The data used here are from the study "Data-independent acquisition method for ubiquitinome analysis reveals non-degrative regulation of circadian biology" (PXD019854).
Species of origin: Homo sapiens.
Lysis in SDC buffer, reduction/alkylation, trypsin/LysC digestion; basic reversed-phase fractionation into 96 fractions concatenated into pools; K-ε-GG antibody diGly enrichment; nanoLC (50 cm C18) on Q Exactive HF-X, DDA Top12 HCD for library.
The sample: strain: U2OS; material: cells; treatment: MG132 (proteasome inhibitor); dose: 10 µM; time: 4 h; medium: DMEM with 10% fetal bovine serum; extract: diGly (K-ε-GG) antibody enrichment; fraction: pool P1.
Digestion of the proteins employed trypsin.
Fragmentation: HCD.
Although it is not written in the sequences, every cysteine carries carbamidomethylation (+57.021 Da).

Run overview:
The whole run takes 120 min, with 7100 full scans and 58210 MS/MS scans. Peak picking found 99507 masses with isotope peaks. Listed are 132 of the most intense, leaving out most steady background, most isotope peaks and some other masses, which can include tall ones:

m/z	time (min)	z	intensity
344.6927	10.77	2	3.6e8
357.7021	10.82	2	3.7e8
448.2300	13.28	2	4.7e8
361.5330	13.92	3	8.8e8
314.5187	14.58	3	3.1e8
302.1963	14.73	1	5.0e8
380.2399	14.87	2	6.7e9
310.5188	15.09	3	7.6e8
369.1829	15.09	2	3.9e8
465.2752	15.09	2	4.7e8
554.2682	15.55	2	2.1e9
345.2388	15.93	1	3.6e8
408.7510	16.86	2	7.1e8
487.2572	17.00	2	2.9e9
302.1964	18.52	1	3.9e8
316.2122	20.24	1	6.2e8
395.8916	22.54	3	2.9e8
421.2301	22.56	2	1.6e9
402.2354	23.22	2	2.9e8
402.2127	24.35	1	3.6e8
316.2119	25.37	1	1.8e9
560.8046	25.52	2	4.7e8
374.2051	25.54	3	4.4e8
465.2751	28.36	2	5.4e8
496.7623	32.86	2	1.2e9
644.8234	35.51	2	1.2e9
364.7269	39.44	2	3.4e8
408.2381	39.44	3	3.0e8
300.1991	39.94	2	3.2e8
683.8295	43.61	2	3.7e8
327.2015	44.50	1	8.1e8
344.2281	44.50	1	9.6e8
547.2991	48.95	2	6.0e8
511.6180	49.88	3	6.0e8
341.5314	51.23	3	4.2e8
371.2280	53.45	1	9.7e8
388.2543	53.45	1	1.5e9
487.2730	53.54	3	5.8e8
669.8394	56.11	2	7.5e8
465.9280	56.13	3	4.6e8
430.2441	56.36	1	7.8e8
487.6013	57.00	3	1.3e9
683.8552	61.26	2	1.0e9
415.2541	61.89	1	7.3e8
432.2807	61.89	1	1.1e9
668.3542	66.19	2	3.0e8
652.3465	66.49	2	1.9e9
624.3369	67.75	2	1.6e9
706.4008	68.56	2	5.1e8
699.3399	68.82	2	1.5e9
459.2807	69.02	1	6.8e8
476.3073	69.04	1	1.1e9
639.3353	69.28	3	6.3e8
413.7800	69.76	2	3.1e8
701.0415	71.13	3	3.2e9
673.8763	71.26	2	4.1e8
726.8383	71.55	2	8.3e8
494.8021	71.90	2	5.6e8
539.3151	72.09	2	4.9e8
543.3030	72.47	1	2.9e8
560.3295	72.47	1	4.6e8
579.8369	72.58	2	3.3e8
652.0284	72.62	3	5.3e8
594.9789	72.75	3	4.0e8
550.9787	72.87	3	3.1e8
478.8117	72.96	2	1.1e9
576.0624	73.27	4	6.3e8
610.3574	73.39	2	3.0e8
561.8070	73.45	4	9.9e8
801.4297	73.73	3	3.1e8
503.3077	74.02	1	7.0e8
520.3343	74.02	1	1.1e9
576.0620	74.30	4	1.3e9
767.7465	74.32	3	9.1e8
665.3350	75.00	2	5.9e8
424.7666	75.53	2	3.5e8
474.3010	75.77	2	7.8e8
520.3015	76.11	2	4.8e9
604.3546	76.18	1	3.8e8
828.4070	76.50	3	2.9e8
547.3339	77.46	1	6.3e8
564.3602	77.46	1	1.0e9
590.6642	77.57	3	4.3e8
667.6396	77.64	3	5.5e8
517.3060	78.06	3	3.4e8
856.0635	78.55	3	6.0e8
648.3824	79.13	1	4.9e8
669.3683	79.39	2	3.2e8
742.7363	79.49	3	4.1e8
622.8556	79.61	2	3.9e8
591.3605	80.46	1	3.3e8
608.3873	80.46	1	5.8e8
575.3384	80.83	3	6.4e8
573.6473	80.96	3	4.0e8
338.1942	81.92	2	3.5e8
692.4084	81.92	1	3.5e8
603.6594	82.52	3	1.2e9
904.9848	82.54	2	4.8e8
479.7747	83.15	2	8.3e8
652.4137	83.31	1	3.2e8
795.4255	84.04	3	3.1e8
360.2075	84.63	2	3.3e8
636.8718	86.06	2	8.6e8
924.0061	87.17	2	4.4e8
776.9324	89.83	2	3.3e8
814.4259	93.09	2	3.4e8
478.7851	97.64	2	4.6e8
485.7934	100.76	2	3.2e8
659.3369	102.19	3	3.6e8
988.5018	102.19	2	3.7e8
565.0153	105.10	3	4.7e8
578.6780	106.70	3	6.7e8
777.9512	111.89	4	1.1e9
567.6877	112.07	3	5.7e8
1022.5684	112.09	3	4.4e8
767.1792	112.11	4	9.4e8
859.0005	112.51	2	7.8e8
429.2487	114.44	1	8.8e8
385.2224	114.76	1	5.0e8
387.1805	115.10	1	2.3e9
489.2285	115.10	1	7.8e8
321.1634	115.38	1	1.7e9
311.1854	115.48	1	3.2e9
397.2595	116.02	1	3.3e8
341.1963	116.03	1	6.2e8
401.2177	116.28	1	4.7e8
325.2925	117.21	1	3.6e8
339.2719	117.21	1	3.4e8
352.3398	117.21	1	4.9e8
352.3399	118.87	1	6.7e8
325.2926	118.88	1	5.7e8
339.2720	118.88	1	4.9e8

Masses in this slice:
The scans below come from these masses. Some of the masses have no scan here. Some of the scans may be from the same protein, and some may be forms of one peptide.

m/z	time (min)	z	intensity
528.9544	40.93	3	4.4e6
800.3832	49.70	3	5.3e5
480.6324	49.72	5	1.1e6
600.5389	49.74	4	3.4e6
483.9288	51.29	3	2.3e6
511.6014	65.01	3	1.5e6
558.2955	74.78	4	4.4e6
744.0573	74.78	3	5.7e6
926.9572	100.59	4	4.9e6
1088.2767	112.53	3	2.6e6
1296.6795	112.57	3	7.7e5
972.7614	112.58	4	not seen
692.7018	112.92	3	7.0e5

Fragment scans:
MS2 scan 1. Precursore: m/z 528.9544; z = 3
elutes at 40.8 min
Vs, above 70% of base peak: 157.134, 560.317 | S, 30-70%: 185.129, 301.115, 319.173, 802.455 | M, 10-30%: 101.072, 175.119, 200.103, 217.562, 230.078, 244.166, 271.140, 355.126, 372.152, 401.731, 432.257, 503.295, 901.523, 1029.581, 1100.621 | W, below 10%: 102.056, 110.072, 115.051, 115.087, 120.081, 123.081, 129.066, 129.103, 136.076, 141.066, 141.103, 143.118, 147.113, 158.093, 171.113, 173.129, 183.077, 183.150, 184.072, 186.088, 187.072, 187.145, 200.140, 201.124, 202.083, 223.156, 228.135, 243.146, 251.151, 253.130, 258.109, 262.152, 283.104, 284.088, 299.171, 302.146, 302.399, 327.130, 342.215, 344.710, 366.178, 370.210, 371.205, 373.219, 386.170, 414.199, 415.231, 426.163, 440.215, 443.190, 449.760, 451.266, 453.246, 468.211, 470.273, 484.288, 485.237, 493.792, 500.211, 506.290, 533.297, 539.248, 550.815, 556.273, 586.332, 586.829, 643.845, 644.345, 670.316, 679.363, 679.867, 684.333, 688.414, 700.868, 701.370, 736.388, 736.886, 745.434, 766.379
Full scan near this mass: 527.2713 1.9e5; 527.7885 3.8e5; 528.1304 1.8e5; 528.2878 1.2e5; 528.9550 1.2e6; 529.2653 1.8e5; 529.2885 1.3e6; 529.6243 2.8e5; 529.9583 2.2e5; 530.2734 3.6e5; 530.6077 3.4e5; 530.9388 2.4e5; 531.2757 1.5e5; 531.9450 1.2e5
What each peak is: 175.12 (y1+) | 262.15 (y2+) | 319.17 (y3+) | 432.26 (y4+) | 503.30 (y5+) | 560.32 (y6+) | 802.46 (y7+) | 401.73 (y7++) | 901.52 (y8+) | 451.27 (y8++) | 1029.58 (y9+) | 1100.62 (y10+) | 550.82 (y10++) | 586.33 (y11++) | 643.85 (y12++) | 700.87 (y13++) | 736.39 (y14++) | 185.13 (b2+) | 299.17 (b3+) | 414.20 (b4+) | 485.24 (b5+) | 556.27 (b6+) | 684.33 (b7+) | 158.09 (y1-NH3+) | 302.15 (y3-NH3+) | 415.23 (y4-NH3+) | 243.15 (y5-H2O++) | 506.29 (y9-H2O++) | 468.21 (b5-NH3+) | 539.25 (b6-NH3+) | 766.38 (b8-NH3+) | 157.13 (a2+) | 129.07 (internal-GA) | 143.12 (internal-IG-CO) | 171.11 (internal-IG) | 186.09 (internal-AN) | 187.07 (internal-DA) | 200.10 (internal-AQ) | 200.14 (internal-QV-CO) | 202.08 (internal-ND-CO) | 228.14 (internal-QV) | 230.08 (internal-ND) | 258.11 (internal-DAA) | 271.14 (internal-AAQ) | 301.12 (internal-AND) | 342.22 (internal-VK[+114.0429]) | 370.21 (internal-AAQV) | 371.21 (internal-K[+114.0429]GA) | 372.15 (internal-ANDA) | 386.17 (internal-DAAQ) | 470.27 (internal-QVK[+114.0429]) | 484.29 (internal-K[+114.0429]GAI) | 101.07 (immonium Q) | 644.35 (y12++ M+1) | 701.37 (y13++ M+1) | 736.89 (y14++ M+1)
Leading candidate: LANDAAQVK[+114.0429]GAIGSR
Posterior probability: 99%
From: ATP-dependent translocase ABCB1 (ABCB1, P08183)

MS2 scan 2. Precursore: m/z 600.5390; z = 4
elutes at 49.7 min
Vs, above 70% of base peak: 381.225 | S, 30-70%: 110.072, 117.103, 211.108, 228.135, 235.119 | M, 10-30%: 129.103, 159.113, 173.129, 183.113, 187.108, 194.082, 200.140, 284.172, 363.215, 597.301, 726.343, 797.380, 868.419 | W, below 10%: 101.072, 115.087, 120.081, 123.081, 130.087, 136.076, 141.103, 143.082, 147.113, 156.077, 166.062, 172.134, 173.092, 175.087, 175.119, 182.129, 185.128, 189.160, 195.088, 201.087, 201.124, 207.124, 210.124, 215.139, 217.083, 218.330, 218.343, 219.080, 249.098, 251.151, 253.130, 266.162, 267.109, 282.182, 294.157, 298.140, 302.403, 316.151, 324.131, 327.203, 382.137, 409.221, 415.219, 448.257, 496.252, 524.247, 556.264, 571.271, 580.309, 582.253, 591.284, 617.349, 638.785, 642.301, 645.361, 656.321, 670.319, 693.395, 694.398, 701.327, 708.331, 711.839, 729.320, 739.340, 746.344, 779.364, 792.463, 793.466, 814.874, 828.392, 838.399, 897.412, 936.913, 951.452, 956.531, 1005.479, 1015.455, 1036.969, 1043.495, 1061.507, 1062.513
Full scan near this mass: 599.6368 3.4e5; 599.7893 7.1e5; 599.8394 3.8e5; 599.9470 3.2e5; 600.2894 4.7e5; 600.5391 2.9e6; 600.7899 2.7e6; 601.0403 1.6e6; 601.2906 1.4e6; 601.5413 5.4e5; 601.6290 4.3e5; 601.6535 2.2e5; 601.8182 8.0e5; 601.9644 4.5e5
What each peak is: 147.11 (y1+) | 284.17 (y2+) | 381.23 (y3+) | 496.25 (y4+) | 597.30 (y5+) | 726.34 (y6+) | 797.38 (y7+) | 868.42 (y8+) | 1015.46 (y9+) | 746.34 (y12++) | 814.87 (y13++) | 936.91 (y15++) | 1036.97 (y17++) | 228.14 (b2+) | 327.20 (b3+) | 129.10 (y1-H2O+) | 130.09 (y1-NH3+) | 266.16 (y2-H2O+) | 363.22 (y3-H2O+) | 708.33 (y6-H2O+) | 779.36 (y7-H2O+) | 951.45 (y9-CH4SO+) | 210.12 (b2-H2O+) | 211.11 (b2-NH3+) | 828.39 (b14-H2O++) | 200.14 (a2+) | 115.09 (internal-AA-CO) | 143.08 (internal-AA) | 159.11 (internal-VS-CO) | 173.09 (internal-AE-CO) | 173.13 (internal-SL-CO) | 183.11 (internal-SL-H2O) | 187.11 (internal-VS) | 201.09 (internal-AE) | 201.12 (internal-SL) | 207.12 (internal-PH-CO) | 217.08 (internal-TD) | 219.08 (internal-M[+15.9949]A) | 235.12 (internal-PH) | 249.10 (internal-EH-H2O) | 267.11 (internal-EH) | 298.14 (internal-SLD-H2O) | 316.15 (internal-SLD) | 382.14 (internal-DEH) | 415.22 (internal-VSLD) | 101.07 (immonium Q) | 110.07 (immonium H) | 120.08 (immonium F)
Leading candidate: VQVSLDEHFSK[+114.0429]M[+15.9949]AAETDPHK
Posterior probability: 99%
From: E3 ubiquitin-protein ligase UBR4 (UBR4, Q5T4S7)

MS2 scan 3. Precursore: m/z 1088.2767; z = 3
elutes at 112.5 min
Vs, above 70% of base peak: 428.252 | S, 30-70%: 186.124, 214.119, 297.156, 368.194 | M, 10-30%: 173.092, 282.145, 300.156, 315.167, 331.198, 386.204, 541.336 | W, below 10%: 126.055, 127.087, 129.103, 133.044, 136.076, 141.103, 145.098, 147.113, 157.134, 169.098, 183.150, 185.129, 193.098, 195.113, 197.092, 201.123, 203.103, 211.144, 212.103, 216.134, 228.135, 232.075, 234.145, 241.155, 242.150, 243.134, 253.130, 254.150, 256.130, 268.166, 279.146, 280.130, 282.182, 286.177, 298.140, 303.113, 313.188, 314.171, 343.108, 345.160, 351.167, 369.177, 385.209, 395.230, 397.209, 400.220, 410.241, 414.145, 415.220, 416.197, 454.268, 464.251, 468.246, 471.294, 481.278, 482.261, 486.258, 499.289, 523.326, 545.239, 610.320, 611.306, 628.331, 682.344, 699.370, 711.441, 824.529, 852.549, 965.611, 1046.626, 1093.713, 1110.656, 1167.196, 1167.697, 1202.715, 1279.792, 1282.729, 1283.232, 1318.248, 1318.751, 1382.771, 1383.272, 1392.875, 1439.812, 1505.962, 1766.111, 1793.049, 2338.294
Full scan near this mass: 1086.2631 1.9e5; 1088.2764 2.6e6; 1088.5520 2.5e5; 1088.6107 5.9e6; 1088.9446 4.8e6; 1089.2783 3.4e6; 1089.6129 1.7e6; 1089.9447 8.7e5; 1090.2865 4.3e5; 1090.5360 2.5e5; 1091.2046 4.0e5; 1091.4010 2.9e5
What each peak is: 147.11 (y1+) | 234.15 (y2+) | 331.20 (y3+) | 428.25 (y4+) | 541.34 (y5+) | 711.44 (y7+) | 824.53 (y8+) | 1093.71 (y10+) | 1279.79 (y11+) | 1392.88 (y12+) | 1505.96 (y13+) | 1766.11 (y15+) | 1046.63 (y17++) | 1110.66 (y18++) | 1167.20 (y19++) | 1202.72 (y20++) | 1282.73 (y21++) | 1318.25 (y22++) | 1382.77 (y23++) | 214.12 (b2+) | 315.17 (b3+) | 386.20 (b4+) | 499.29 (b5+) | 628.33 (b6+) | 699.37 (b7+) | 129.10 (y1-H2O+) | 216.13 (y2-H2O+) | 313.19 (y3-H2O+) | 314.17 (y3-NH3+) | 410.24 (y4-H2O+) | 523.33 (y5-H2O+) | 197.09 (b2-NH3+) | 297.16 (b3-H2O+) | 298.14 (b3-NH3+) | 368.19 (b4-H2O+) | 369.18 (b4-NH3+) | 481.28 (b5-H2O+) | 482.26 (b5-NH3+) | 610.32 (b6-H2O+) | 611.31 (b6-NH3+) | 682.34 (b7-NH3+) | 186.12 (a2+) | 471.29 (a5+) | 145.10 (internal-TA-CO) | 157.13 (internal-AL-CO) | 173.09 (internal-TA) | 183.15 (internal-LP-CO) | 185.13 (internal-AL) | 195.11 (internal-PP) | 201.12 (internal-VT) | 211.14 (internal-LP) | 232.08 (internal-AC) | 242.15 (internal-LQ) | 243.13 (internal-LE) | 268.17 (internal-TAL-H2O) | 282.15 (internal-PPS) | 286.18 (internal-TAL) | 303.11 (internal-ACA) | 345.16 (internal-CAL) | 385.21 (internal-ALEA) | 395.23 (internal-LPPS) | 415.22 (internal-TALE) | 416.20 (internal-ACAL) | 133.04 (immonium C(cam)) | 136.08 (immonium Y) | 1167.70 (y19++ M+1) | 1283.23 (y21++ M+1) | 1318.75 (y22++ M+1) | 1383.27 (y23++ M+1)
Leading candidate: NVTALEACALQYYFLILWRILGILPPSK
Posterior probability: 99%
From: E3 ubiquitin-protein ligase UBR4 (UBR4, Q5T4S7)

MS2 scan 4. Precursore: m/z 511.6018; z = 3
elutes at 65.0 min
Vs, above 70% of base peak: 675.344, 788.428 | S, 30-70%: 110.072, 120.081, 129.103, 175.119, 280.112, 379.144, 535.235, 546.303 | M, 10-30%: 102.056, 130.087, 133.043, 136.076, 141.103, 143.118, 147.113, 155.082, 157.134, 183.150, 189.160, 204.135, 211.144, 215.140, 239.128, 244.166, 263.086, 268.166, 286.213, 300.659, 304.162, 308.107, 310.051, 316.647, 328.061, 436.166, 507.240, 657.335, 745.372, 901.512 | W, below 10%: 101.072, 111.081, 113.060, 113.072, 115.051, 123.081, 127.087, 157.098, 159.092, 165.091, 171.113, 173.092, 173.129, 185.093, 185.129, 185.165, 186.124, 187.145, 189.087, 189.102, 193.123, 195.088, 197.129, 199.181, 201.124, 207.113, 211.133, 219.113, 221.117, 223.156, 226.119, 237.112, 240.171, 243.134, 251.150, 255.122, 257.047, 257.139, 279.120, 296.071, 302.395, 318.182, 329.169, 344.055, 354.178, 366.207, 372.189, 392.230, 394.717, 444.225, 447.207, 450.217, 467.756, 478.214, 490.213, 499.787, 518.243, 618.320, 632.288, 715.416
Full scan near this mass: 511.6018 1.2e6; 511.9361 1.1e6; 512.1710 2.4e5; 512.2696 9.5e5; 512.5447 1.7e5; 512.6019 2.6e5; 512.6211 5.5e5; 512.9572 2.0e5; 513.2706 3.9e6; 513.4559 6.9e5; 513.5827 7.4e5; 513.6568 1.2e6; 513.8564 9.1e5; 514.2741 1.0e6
What each peak is: 175.12 (y1+) | 304.16 (y2+) | 546.30 (y3+) | 675.34 (y4+) | 788.43 (y5+) | 394.72 (y5++) | 901.51 (y6+) | 499.79 (y7++) | 308.11 (b2+) | 379.14 (b3+) | 478.21 (b4+) | 535.24 (b5+) | 632.29 (b6+) | 745.37 (b7+) | 657.34 (y4-H2O+) | 329.17 (y4-H2O++) | 133.04 (a1+) | 280.11 (a2+) | 450.22 (a4+) | 507.24 (a5+) | 127.09 (internal-GP-CO) | 129.10 (internal-VG-CO) | 143.12 (internal-AV-CO) | 155.08 (internal-GP) | 157.10 (internal-VG) | 171.11 (internal-AV) | 183.15 (internal-PI-CO) | 211.14 (internal-PI) | 215.14 (internal-IE-CO) | 219.11 (internal-FA) | 243.13 (internal-IE) | 268.17 (internal-GPI) | 318.18 (internal-FAV) | 354.18 (internal-EK[+114.0429]-H2O) | 372.19 (internal-EK[+114.0429]) | 102.06 (immonium E) | 120.08 (immonium F)
Leading candidate: CFAVGPIIEK[+114.0429]ER
Posterior probability: 99%
From: E3 ubiquitin-protein ligase UBR4 (UBR4, Q5T4S7)

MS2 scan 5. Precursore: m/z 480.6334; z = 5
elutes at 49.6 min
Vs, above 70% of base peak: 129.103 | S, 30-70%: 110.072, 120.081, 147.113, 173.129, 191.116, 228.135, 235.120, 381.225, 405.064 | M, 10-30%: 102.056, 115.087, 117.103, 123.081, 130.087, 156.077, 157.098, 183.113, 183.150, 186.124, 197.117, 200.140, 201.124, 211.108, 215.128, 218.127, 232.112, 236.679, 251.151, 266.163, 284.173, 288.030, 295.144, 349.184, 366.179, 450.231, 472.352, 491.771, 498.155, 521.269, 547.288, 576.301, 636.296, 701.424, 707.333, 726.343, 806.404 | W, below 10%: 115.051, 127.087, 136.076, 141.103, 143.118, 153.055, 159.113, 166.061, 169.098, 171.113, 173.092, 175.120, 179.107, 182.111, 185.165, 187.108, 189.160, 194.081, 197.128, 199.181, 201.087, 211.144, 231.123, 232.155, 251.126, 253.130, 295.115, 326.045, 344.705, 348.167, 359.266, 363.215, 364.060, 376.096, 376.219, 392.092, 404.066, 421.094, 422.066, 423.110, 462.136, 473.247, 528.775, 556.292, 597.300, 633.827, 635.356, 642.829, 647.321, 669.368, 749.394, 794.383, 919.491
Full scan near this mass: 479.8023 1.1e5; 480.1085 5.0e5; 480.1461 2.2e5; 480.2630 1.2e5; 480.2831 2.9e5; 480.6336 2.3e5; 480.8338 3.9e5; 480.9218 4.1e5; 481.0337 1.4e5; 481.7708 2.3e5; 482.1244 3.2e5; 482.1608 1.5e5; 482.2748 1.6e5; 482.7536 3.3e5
Same neutral mass as scan 2, in a different charge state and at about the same time. The peaks in common include scan 2's b2+, y1+, y2+, y3+, y5+ and y6+.
What each peak is: 147.11 (y1+) | 284.17 (y2+) | 381.23 (y3+) | 191.12 (y3++) | 597.30 (y5+) | 726.34 (y6+) | 228.14 (b2+) | 129.10 (y1-H2O+) | 130.09 (y1-NH3+) | 266.16 (y2-H2O+) | 363.22 (y3-H2O+) | 211.11 (b2-NH3+) | 200.14 (a2+) | 102.06 (immonium E) | 110.07 (immonium H) | 120.08 (immonium F)
Leading candidate: VQVSLDEHFSK[+114.0429]M[+15.9949]AAETDPHK
Posterior probability: 90%
From: E3 ubiquitin-protein ligase UBR4 (UBR4, Q5T4S7)
Likely co-fragmented peptide: GVEVHIVADATSSR, charge 3, m/z 480.92; its peaks: 157.10 (b2+) | 175.12 (y1+) | 349.18 (y3+) | 450.23 (y4+) | 521.27 (y5+) | 635.36 (b6+) | 636.30 (y6+) | 707.33 (y7+) | 806.40 (y8+) | 919.49 (y9+)

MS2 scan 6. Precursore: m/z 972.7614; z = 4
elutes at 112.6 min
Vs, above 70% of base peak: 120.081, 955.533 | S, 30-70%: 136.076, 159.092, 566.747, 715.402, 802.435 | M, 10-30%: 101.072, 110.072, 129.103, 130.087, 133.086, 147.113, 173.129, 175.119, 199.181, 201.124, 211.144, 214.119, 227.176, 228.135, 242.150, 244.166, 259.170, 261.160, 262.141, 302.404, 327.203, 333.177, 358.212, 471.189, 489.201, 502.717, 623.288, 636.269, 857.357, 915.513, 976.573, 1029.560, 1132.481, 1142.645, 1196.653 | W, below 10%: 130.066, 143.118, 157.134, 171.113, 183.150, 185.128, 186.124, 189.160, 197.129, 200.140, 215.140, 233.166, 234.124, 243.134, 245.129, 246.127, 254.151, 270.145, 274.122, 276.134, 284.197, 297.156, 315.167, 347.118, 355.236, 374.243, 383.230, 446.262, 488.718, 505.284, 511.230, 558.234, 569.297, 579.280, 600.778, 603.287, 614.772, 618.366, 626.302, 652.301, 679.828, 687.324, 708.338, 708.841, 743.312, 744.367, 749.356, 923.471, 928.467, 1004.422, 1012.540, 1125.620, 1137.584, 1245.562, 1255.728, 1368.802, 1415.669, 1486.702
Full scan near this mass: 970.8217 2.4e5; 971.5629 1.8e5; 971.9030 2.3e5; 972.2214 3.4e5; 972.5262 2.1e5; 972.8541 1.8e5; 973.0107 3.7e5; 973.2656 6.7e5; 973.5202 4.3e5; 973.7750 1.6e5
What each peak is: 147.11 (y1+) | 262.14 (y2+) | 333.18 (y3+) | 446.26 (y4+) | 715.40 (y7+) | 802.44 (y8+) | 915.51 (y9+) | 1029.56 (y10+) | 1142.65 (y11+) | 1255.73 (y12+) | 1368.80 (y13+) | 743.31 (b7+) | 857.36 (b8+) | 1004.42 (b9+) | 502.72 (b9++) | 1132.48 (b10+) | 566.75 (b10++) | 1245.56 (b11+) | 623.29 (b11++) | 679.83 (b12++) | 1415.67 (b13+) | 708.34 (b13++) | 1486.70 (b14+) | 129.10 (y1-H2O+) | 130.09 (y1-NH3+) | 315.17 (y3-H2O+) | 1012.54 (y10-NH3+) | 1125.62 (y11-NH3+) | 558.23 (b10-NH3++) | 614.77 (b11-NH3++) | 101.07 (a2+) | 143.12 (internal-LG-CO) | 157.13 (internal-AL-CO) | 171.11 (internal-LG) | 173.13 (internal-SL-CO) | 185.13 (internal-AL) | 199.18 (internal-LL-CO) | 200.14 (internal-LN-CO) | 201.12 (internal-SL) | 227.18 (internal-LL) | 228.14 (internal-LN) | 233.17 (internal-LF-CO) | 242.15 (internal-QL) | 246.13 (internal-CL-CO) | 261.16 (internal-LF) | 270.15 (internal-PTA) | 274.12 (internal-CL) | 276.13 (internal-FQ) | 284.20 (internal-LLG) | 347.12 (internal-WC) | 355.24 (internal-QLL) | 374.24 (internal-LFL) | 383.23 (internal-PTAL) | 569.30 (internal-PTALAD) | 110.07 (immonium H) | 120.08 (immonium F) | 136.08 (immonium Y) | 159.09 (immonium W) | 708.84 (b13++ M+1)
Leading candidate: AGGEHYQNFQLLGAWCLLNSLFLILNLSPTALADK
Posterior probability: 99%
From: E3 ubiquitin-protein ligase UBR4 (UBR4, Q5T4S7)

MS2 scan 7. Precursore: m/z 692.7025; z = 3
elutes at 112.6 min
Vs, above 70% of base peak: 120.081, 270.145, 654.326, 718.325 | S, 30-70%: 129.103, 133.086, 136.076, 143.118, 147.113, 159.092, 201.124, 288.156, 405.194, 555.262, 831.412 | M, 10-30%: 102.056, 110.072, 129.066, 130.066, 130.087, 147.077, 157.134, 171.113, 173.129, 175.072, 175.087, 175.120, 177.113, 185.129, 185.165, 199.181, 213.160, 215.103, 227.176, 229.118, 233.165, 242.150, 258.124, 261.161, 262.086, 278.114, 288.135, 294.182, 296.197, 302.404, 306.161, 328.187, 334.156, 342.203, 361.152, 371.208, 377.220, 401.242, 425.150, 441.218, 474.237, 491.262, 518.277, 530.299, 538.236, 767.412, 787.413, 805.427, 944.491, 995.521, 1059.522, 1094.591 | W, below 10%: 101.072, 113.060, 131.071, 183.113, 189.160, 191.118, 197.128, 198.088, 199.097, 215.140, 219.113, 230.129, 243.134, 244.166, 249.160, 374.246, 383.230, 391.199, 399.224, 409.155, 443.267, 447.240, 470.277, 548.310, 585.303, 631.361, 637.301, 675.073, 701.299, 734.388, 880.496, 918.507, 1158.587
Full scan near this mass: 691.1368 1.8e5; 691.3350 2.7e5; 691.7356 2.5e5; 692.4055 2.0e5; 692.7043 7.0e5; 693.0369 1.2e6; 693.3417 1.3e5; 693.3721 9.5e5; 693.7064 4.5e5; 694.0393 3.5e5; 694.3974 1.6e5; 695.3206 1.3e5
What each peak is: 147.11 (y1+) | 294.18 (y2+) | 441.22 (y3+) | 555.26 (y4+) | 718.33 (y5+) | 831.41 (y6+) | 944.49 (y7+) | 1059.52 (y8+) | 1158.59 (y9+) | 175.07 (b2+) | 288.16 (b3+) | 401.24 (b4+) | 548.31 (b5+) | 734.39 (b6+) | 805.43 (b7+) | 918.51 (b8+) | 129.10 (y1-H2O+) | 130.09 (y1-NH3+) | 377.22 (y3-CH4SO+) | 491.26 (y4-CH4SO+) | 538.24 (y4-NH3+) | 654.33 (y5-CH4SO+) | 701.30 (y5-NH3+) | 767.41 (y6-CH4SO+) | 880.50 (y7-CH4SO+) | 995.52 (y8-CH4SO+) | 1094.59 (y9-CH4SO+) | 270.15 (b3-H2O+) | 383.23 (b4-H2O+) | 530.30 (b5-H2O+) | 787.41 (b7-H2O+) | 147.08 (a2+) | 157.13 (internal-AL-CO) | 173.13 (internal-SL-CO) | 183.11 (internal-SL-H2O) | 185.13 (internal-AL) | 185.17 (internal-LV-CO) | 199.18 (internal-LL-CO) | 201.12 (internal-SL) | 213.16 (internal-LV) | 215.10 (internal-VD) | 227.18 (internal-LL) | 229.12 (internal-DL) | 230.13 (internal-WA-CO) | 233.17 (internal-LF-CO) | 258.12 (internal-WA) | 261.16 (internal-LF) | 262.09 (internal-NM[+15.9949]) | 278.11 (internal-YN) | 306.16 (internal-FW-CO) | 328.19 (internal-LVD) | 334.16 (internal-FW) | 342.20 (internal-DLI) | 371.21 (internal-WAL) | 374.25 (internal-LLF) | 391.20 (internal-IYN) | 399.22 (internal-ALVD) | 405.19 (internal-FWA) | 409.16 (internal-NM[+15.9949]F) | 425.15 (internal-YNM[+15.9949]) | 447.24 (internal-LFW) | 470.28 (internal-WALV) | 518.28 (internal-LFWA) | 120.08 (immonium F) | 136.08 (immonium Y) | 159.09 (immonium W)
Leading candidate: SSLLFWALVDLIYNM[+15.9949]FK
Posterior probability: 99%
From: E3 ubiquitin-protein ligase UBR4 (UBR4, Q5T4S7)

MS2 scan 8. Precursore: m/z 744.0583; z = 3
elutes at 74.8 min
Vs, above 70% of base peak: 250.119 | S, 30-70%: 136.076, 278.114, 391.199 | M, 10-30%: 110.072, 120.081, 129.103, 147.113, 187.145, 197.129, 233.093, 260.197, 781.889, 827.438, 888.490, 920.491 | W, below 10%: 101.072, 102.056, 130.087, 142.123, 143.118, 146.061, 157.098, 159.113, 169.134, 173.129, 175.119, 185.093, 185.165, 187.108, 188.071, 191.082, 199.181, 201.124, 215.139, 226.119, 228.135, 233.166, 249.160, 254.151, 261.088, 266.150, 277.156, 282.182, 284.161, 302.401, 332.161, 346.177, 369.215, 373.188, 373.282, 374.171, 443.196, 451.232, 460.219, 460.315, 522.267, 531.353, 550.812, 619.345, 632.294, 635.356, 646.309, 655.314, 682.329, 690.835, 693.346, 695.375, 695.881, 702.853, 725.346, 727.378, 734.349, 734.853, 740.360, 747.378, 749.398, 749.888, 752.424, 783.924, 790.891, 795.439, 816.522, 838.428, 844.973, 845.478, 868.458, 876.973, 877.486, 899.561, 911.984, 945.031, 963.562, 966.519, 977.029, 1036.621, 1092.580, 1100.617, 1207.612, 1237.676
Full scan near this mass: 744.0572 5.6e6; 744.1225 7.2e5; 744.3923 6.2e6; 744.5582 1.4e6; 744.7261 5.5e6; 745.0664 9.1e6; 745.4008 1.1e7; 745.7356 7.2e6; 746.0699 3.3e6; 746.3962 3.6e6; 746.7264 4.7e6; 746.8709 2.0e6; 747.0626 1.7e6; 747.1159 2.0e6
What each peak is: 147.11 (y1+) | 260.20 (y2+) | 373.28 (y3+) | 187.15 (y3++) | 460.32 (y4+) | 531.35 (y5+) | 816.52 (y8+) | 963.56 (y9+) | 1100.62 (y10+) | 550.81 (y10++) | 1237.68 (y11+) | 619.35 (y11++) | 727.38 (y13++) | 783.92 (y14++) | 827.44 (y15++) | 876.97 (y16++) | 920.49 (y17++) | 977.03 (y18++) | 278.11 (b2+) | 391.20 (b3+) | 129.10 (y1-H2O+) | 130.09 (y1-NH3+) | 899.56 (y9-CH4SO+) | 1036.62 (y10-CH4SO+) | 795.44 (y15-CH4SO++) | 844.97 (y16-CH4SO++) | 868.46 (y16-NH3++) | 888.49 (y17-CH4SO++) | 911.98 (y17-NH3++) | 945.03 (y18-CH4SO++) | 261.09 (b2-NH3+) | 373.19 (b3-H2O+) | 374.17 (b3-NH3+) | 460.22 (b4-H2O+) | 250.12 (a2+) | 159.11 (internal-SV-CO) | 173.13 (internal-LS-CO) | 187.11 (internal-SV) | 197.13 (internal-TL-H2O) | 201.12 (internal-LS) | 215.14 (internal-TL) | 249.16 (internal-YL-CO) | 277.16 (internal-YL) | 102.06 (immonium E) | 110.07 (immonium H) | 136.08 (immonium Y) | 845.48 (y16-CH4SO++ M+1)
Leading candidate: NYLSVSLSEHHM[+15.9949]ATLASIIK
Posterior probability: 99%
From: E3 ubiquitin-protein ligase UBR4 (UBR4, Q5T4S7)

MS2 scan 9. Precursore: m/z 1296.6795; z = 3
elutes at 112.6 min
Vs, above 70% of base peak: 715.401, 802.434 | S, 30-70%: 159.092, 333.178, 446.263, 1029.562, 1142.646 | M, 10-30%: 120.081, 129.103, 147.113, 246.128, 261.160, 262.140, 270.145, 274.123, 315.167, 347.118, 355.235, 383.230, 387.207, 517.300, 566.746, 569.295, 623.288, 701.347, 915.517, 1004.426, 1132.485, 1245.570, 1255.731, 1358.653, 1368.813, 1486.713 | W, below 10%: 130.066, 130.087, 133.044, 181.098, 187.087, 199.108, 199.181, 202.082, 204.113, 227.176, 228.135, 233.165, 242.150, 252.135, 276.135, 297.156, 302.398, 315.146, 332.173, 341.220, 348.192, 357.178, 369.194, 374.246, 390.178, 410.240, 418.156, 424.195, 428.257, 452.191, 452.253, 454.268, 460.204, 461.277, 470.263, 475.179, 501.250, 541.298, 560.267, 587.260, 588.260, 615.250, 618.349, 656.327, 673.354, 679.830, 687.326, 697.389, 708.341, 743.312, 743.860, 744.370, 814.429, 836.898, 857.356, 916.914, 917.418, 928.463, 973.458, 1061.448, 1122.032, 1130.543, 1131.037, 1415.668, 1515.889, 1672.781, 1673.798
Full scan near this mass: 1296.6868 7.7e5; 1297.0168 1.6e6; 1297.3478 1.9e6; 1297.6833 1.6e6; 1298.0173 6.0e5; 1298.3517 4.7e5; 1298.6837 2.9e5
Same neutral mass as scan 6, at another charge and at about the same time. The peaks in common include that scan's y4+, y7+, y8+, y9+, y10+, y11+, y12+ and y13+.
What each peak is: 147.11 (y1+) | 262.14 (y2+) | 333.18 (y3+) | 446.26 (y4+) | 517.30 (y5+) | 618.35 (y6+) | 715.40 (y7+) | 802.43 (y8+) | 915.52 (y9+) | 1029.56 (y10+) | 1142.65 (y11+) | 1255.73 (y12+) | 1368.81 (y13+) | 1515.89 (y14+) | 452.19 (b5+) | 615.25 (b6+) | 743.31 (b7+) | 857.36 (b8+) | 1004.43 (b9+) | 1132.49 (b10+) | 566.75 (b10++) | 1245.57 (b11+) | 623.29 (b11++) | 1358.65 (b12+) | 679.83 (b12++) | 1415.67 (b13+) | 708.34 (b13++) | 1486.71 (b14+) | 743.86 (b14++) | 1672.78 (b15+) | 836.90 (b15++) | 916.91 (b16++) | 973.46 (b17++) | 1130.54 (b20++) | 129.10 (y1-H2O+) | 130.09 (y1-NH3+) | 315.17 (y3-H2O+) | 697.39 (y7-H2O+) | 1122.03 (b20-NH3++) | 424.20 (a5+) | 587.26 (a6+) | 181.10 (internal-PT-H2O) | 199.11 (internal-PT) | 199.18 (internal-LL-CO) | 202.08 (internal-NS) | 227.18 (internal-LL) | 228.14 (internal-LN) | 233.17 (internal-LF-CO) | 242.15 (internal-QL) | 246.13 (internal-CL-CO) | 252.14 (internal-PTA-H2O) | 261.16 (internal-LF) | 270.15 (internal-PTA) | 274.12 (internal-CL) | 276.14 (internal-FQ) | 315.15 (internal-GAW) | 341.22 (internal-LLN) | 347.12 (internal-WC) | 348.19 (internal-SLF) | 355.24 (internal-QLL) | 357.18 (internal-SPTA) | 374.25 (internal-LFL) | 383.23 (internal-PTAL) | 387.21 (internal-CLL) | 390.18 (internal-QNF) | 418.16 (internal-AWC) | 454.27 (internal-PTALA) | 460.20 (internal-WCL) | 461.28 (internal-SLFL) | 475.18 (internal-GAWC) | 501.25 (internal-CLLN) | 569.30 (internal-PTALAD) | 120.08 (immonium F) | 133.04 (immonium C(cam)) | 159.09 (immonium W) | 917.42 (b16++ M+1) | 1131.04 (b20++ M+1) | 1673.80 (b15+ M+1)
Leading candidate: AGGEHYQNFQLLGAWCLLNSLFLILNLSPTALADK
Posterior probability: 99%
From: E3 ubiquitin-protein ligase UBR4 (UBR4, Q5T4S7)

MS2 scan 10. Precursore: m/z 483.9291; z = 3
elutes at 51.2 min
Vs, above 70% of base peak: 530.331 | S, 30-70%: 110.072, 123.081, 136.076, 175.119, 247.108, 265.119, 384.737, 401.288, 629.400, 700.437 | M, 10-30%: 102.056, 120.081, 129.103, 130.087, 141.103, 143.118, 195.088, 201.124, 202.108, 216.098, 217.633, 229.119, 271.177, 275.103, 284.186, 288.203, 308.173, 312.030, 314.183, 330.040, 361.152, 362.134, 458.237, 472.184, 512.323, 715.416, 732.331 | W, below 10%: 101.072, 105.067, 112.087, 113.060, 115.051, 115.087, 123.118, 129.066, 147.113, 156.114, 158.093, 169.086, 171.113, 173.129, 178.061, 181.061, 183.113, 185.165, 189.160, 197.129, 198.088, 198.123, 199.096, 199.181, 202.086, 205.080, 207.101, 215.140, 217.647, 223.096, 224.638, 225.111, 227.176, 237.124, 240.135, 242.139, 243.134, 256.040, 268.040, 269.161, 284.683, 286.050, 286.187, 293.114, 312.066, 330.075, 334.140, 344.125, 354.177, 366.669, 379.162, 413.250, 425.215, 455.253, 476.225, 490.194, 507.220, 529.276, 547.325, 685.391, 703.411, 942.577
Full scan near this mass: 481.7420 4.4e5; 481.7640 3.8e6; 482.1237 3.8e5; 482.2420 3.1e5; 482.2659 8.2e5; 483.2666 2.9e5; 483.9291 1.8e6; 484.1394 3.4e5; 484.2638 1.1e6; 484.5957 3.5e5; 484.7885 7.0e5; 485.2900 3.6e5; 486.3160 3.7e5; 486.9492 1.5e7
What each peak is: 175.12 (y1+) | 288.20 (y2+) | 401.29 (y3+) | 530.33 (y4+) | 629.40 (y5+) | 700.44 (y6+) | 942.58 (y7+) | 293.11 (b2+) | 158.09 (y1-NH3+) | 271.18 (y2-NH3+) | 512.32 (y4-H2O+) | 275.10 (b2-H2O+) | 362.13 (b3-H2O+) | 490.19 (b4-H2O+) | 732.33 (b5-H2O+) | 366.67 (b5-H2O++) | 102.06 (a1+) | 265.12 (a2+) | 361.15 (internal-YSQ-H2O) | 379.16 (internal-YSQ) | 413.25 (internal-K[+114.0429]AV) | 458.24 (internal-SQK[+114.0429]) | 529.28 (internal-SQK[+114.0429]A) | 101.07 (immonium Q) | 112.09 (immonium R-NH3) | 136.08 (immonium Y)
Leading candidate: EYSQK[+114.0429]AVEILR
Posterior probability: 99%
From: E3 ubiquitin-protein ligase UBR4 (UBR4, Q5T4S7)

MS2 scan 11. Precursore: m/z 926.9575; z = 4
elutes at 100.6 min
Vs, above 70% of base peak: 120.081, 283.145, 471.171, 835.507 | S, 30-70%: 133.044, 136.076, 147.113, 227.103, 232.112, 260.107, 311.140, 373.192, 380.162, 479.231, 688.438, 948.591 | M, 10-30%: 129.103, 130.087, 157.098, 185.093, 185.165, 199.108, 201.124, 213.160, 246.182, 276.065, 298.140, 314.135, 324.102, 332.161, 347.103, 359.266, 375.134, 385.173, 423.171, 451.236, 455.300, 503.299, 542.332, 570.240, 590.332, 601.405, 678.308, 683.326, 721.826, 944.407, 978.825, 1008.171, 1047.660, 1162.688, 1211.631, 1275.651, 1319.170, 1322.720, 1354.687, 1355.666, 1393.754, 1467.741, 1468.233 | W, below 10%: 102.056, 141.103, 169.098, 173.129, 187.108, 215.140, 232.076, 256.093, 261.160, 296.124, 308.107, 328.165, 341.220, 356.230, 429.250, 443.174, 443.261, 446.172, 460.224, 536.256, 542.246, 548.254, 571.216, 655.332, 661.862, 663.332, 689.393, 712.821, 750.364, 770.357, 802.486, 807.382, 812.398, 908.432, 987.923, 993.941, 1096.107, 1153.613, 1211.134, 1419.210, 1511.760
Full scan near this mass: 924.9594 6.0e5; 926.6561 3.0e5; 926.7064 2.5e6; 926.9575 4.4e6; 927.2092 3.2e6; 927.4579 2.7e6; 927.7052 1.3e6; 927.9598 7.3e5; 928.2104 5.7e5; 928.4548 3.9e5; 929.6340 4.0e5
What each peak is: 147.11 (y1+) | 246.18 (y2+) | 359.27 (y3+) | 601.41 (y4+) | 688.44 (y5+) | 835.51 (y6+) | 948.59 (y7+) | 1047.66 (y8+) | 1162.69 (y9+) | 1322.72 (y10+) | 661.86 (y10++) | 1393.75 (y11+) | 1096.11 (y18++) | 1153.61 (y19++) | 1211.13 (y20++) | 1275.65 (y21++) | 1319.17 (y22++) | 1354.69 (y23++) | 1419.21 (y24++) | 1467.74 (y25++) | 978.83 (y25+++) | 311.14 (b2+) | 471.17 (b3+) | 570.24 (b4+) | 683.33 (b5+) | 770.36 (b6+) | 129.10 (y1-H2O+) | 130.09 (y1-NH3+) | 283.15 (a2+) | 443.17 (a3+) | 542.25 (a4+) | 655.33 (a5+) | 157.10 (internal-SP-CO) | 169.10 (internal-SV-H2O) | 173.13 (internal-LS-CO) | 185.09 (internal-SP) | 185.17 (internal-VL-CO) | 187.11 (internal-SV) | 199.11 (internal-PE-CO) | 201.12 (internal-LS) | 213.16 (internal-VL) | 227.10 (internal-PE) | 232.08 (internal-AC) | 232.11 (internal-CV-CO) | 260.11 (internal-CV) | 261.16 (internal-LF) | 276.07 (internal-CD) | 296.12 (internal-SPE-H2O) | 298.14 (internal-PEA) | 314.14 (internal-SPE) | 324.10 (internal-YC) | 347.10 (internal-ACD) | 356.23 (internal-K[+114.0429]L) | 373.19 (internal-CVL) | 375.13 (internal-CDV) | 385.17 (internal-SPEA) | 423.17 (internal-YCV) | 443.26 (internal-SK[+114.0429]L) | 446.17 (internal-VACD) | 455.30 (internal-K[+114.0429]LV) | 460.22 (internal-CVLS) | 536.26 (internal-YCVL) | 542.33 (internal-SK[+114.0429]LV) | 590.33 (internal-LFSK[+114.0429]) | 102.06 (immonium E) | 120.08 (immonium F) | 133.04 (immonium C(cam)) | 136.08 (immonium Y) | 1211.63 (y20++ M+1) | 1468.23 (y25++ M+1)
Leading candidate: FYCVLSPEASEDDLNRLDSVACDVLFSK[+114.0429]LVK via the M+1 peak
Posterior probability: 99%
From: E3 ubiquitin-protein ligase UBR4 (UBR4, Q5T4S7)

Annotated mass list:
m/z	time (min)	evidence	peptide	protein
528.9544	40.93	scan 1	LANDAAQVK[+114.0429]GAIGSR	ABCB1
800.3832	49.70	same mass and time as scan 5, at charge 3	VQVSLDEHFSK[+114.0429]M[+15.9949]AAETDPHK	UBR4
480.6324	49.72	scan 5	VQVSLDEHFSK[+114.0429]M[+15.9949]AAETDPHK	UBR4
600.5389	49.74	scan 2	VQVSLDEHFSK[+114.0429]M[+15.9949]AAETDPHK	UBR4
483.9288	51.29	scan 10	EYSQK[+114.0429]AVEILR	UBR4
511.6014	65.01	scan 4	CFAVGPIIEK[+114.0429]ER	UBR4
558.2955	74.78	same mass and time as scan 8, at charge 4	NYLSVSLSEHHM[+15.9949]ATLASIIK	UBR4
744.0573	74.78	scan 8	NYLSVSLSEHHM[+15.9949]ATLASIIK	UBR4
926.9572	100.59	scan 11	FYCVLSPEASEDDLNRLDSVACDVLFSK[+114.0429]LVK via the M+1 peak	UBR4
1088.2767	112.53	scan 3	NVTALEACALQYYFLILWRILGILPPSK	UBR4
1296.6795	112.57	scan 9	AGGEHYQNFQLLGAWCLLNSLFLILNLSPTALADK	UBR4
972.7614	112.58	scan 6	AGGEHYQNFQLLGAWCLLNSLFLILNLSPTALADK	UBR4
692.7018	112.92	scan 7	SSLLFWALVDLIYNM[+15.9949]FK	UBR4

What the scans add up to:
- Scans 2, 3, 4, 5, 6, 7, 8, 9, 10 and 11: 8 peptides of E3 ubiquitin-protein ligase UBR4 (UBR4, Q5T4S7). These scans cover residues 398-432, 672-691, 932-962, 990-1017, 1131-1150, 2489-2500, 3488-3498 and 5092-5108 of its 5183 residues.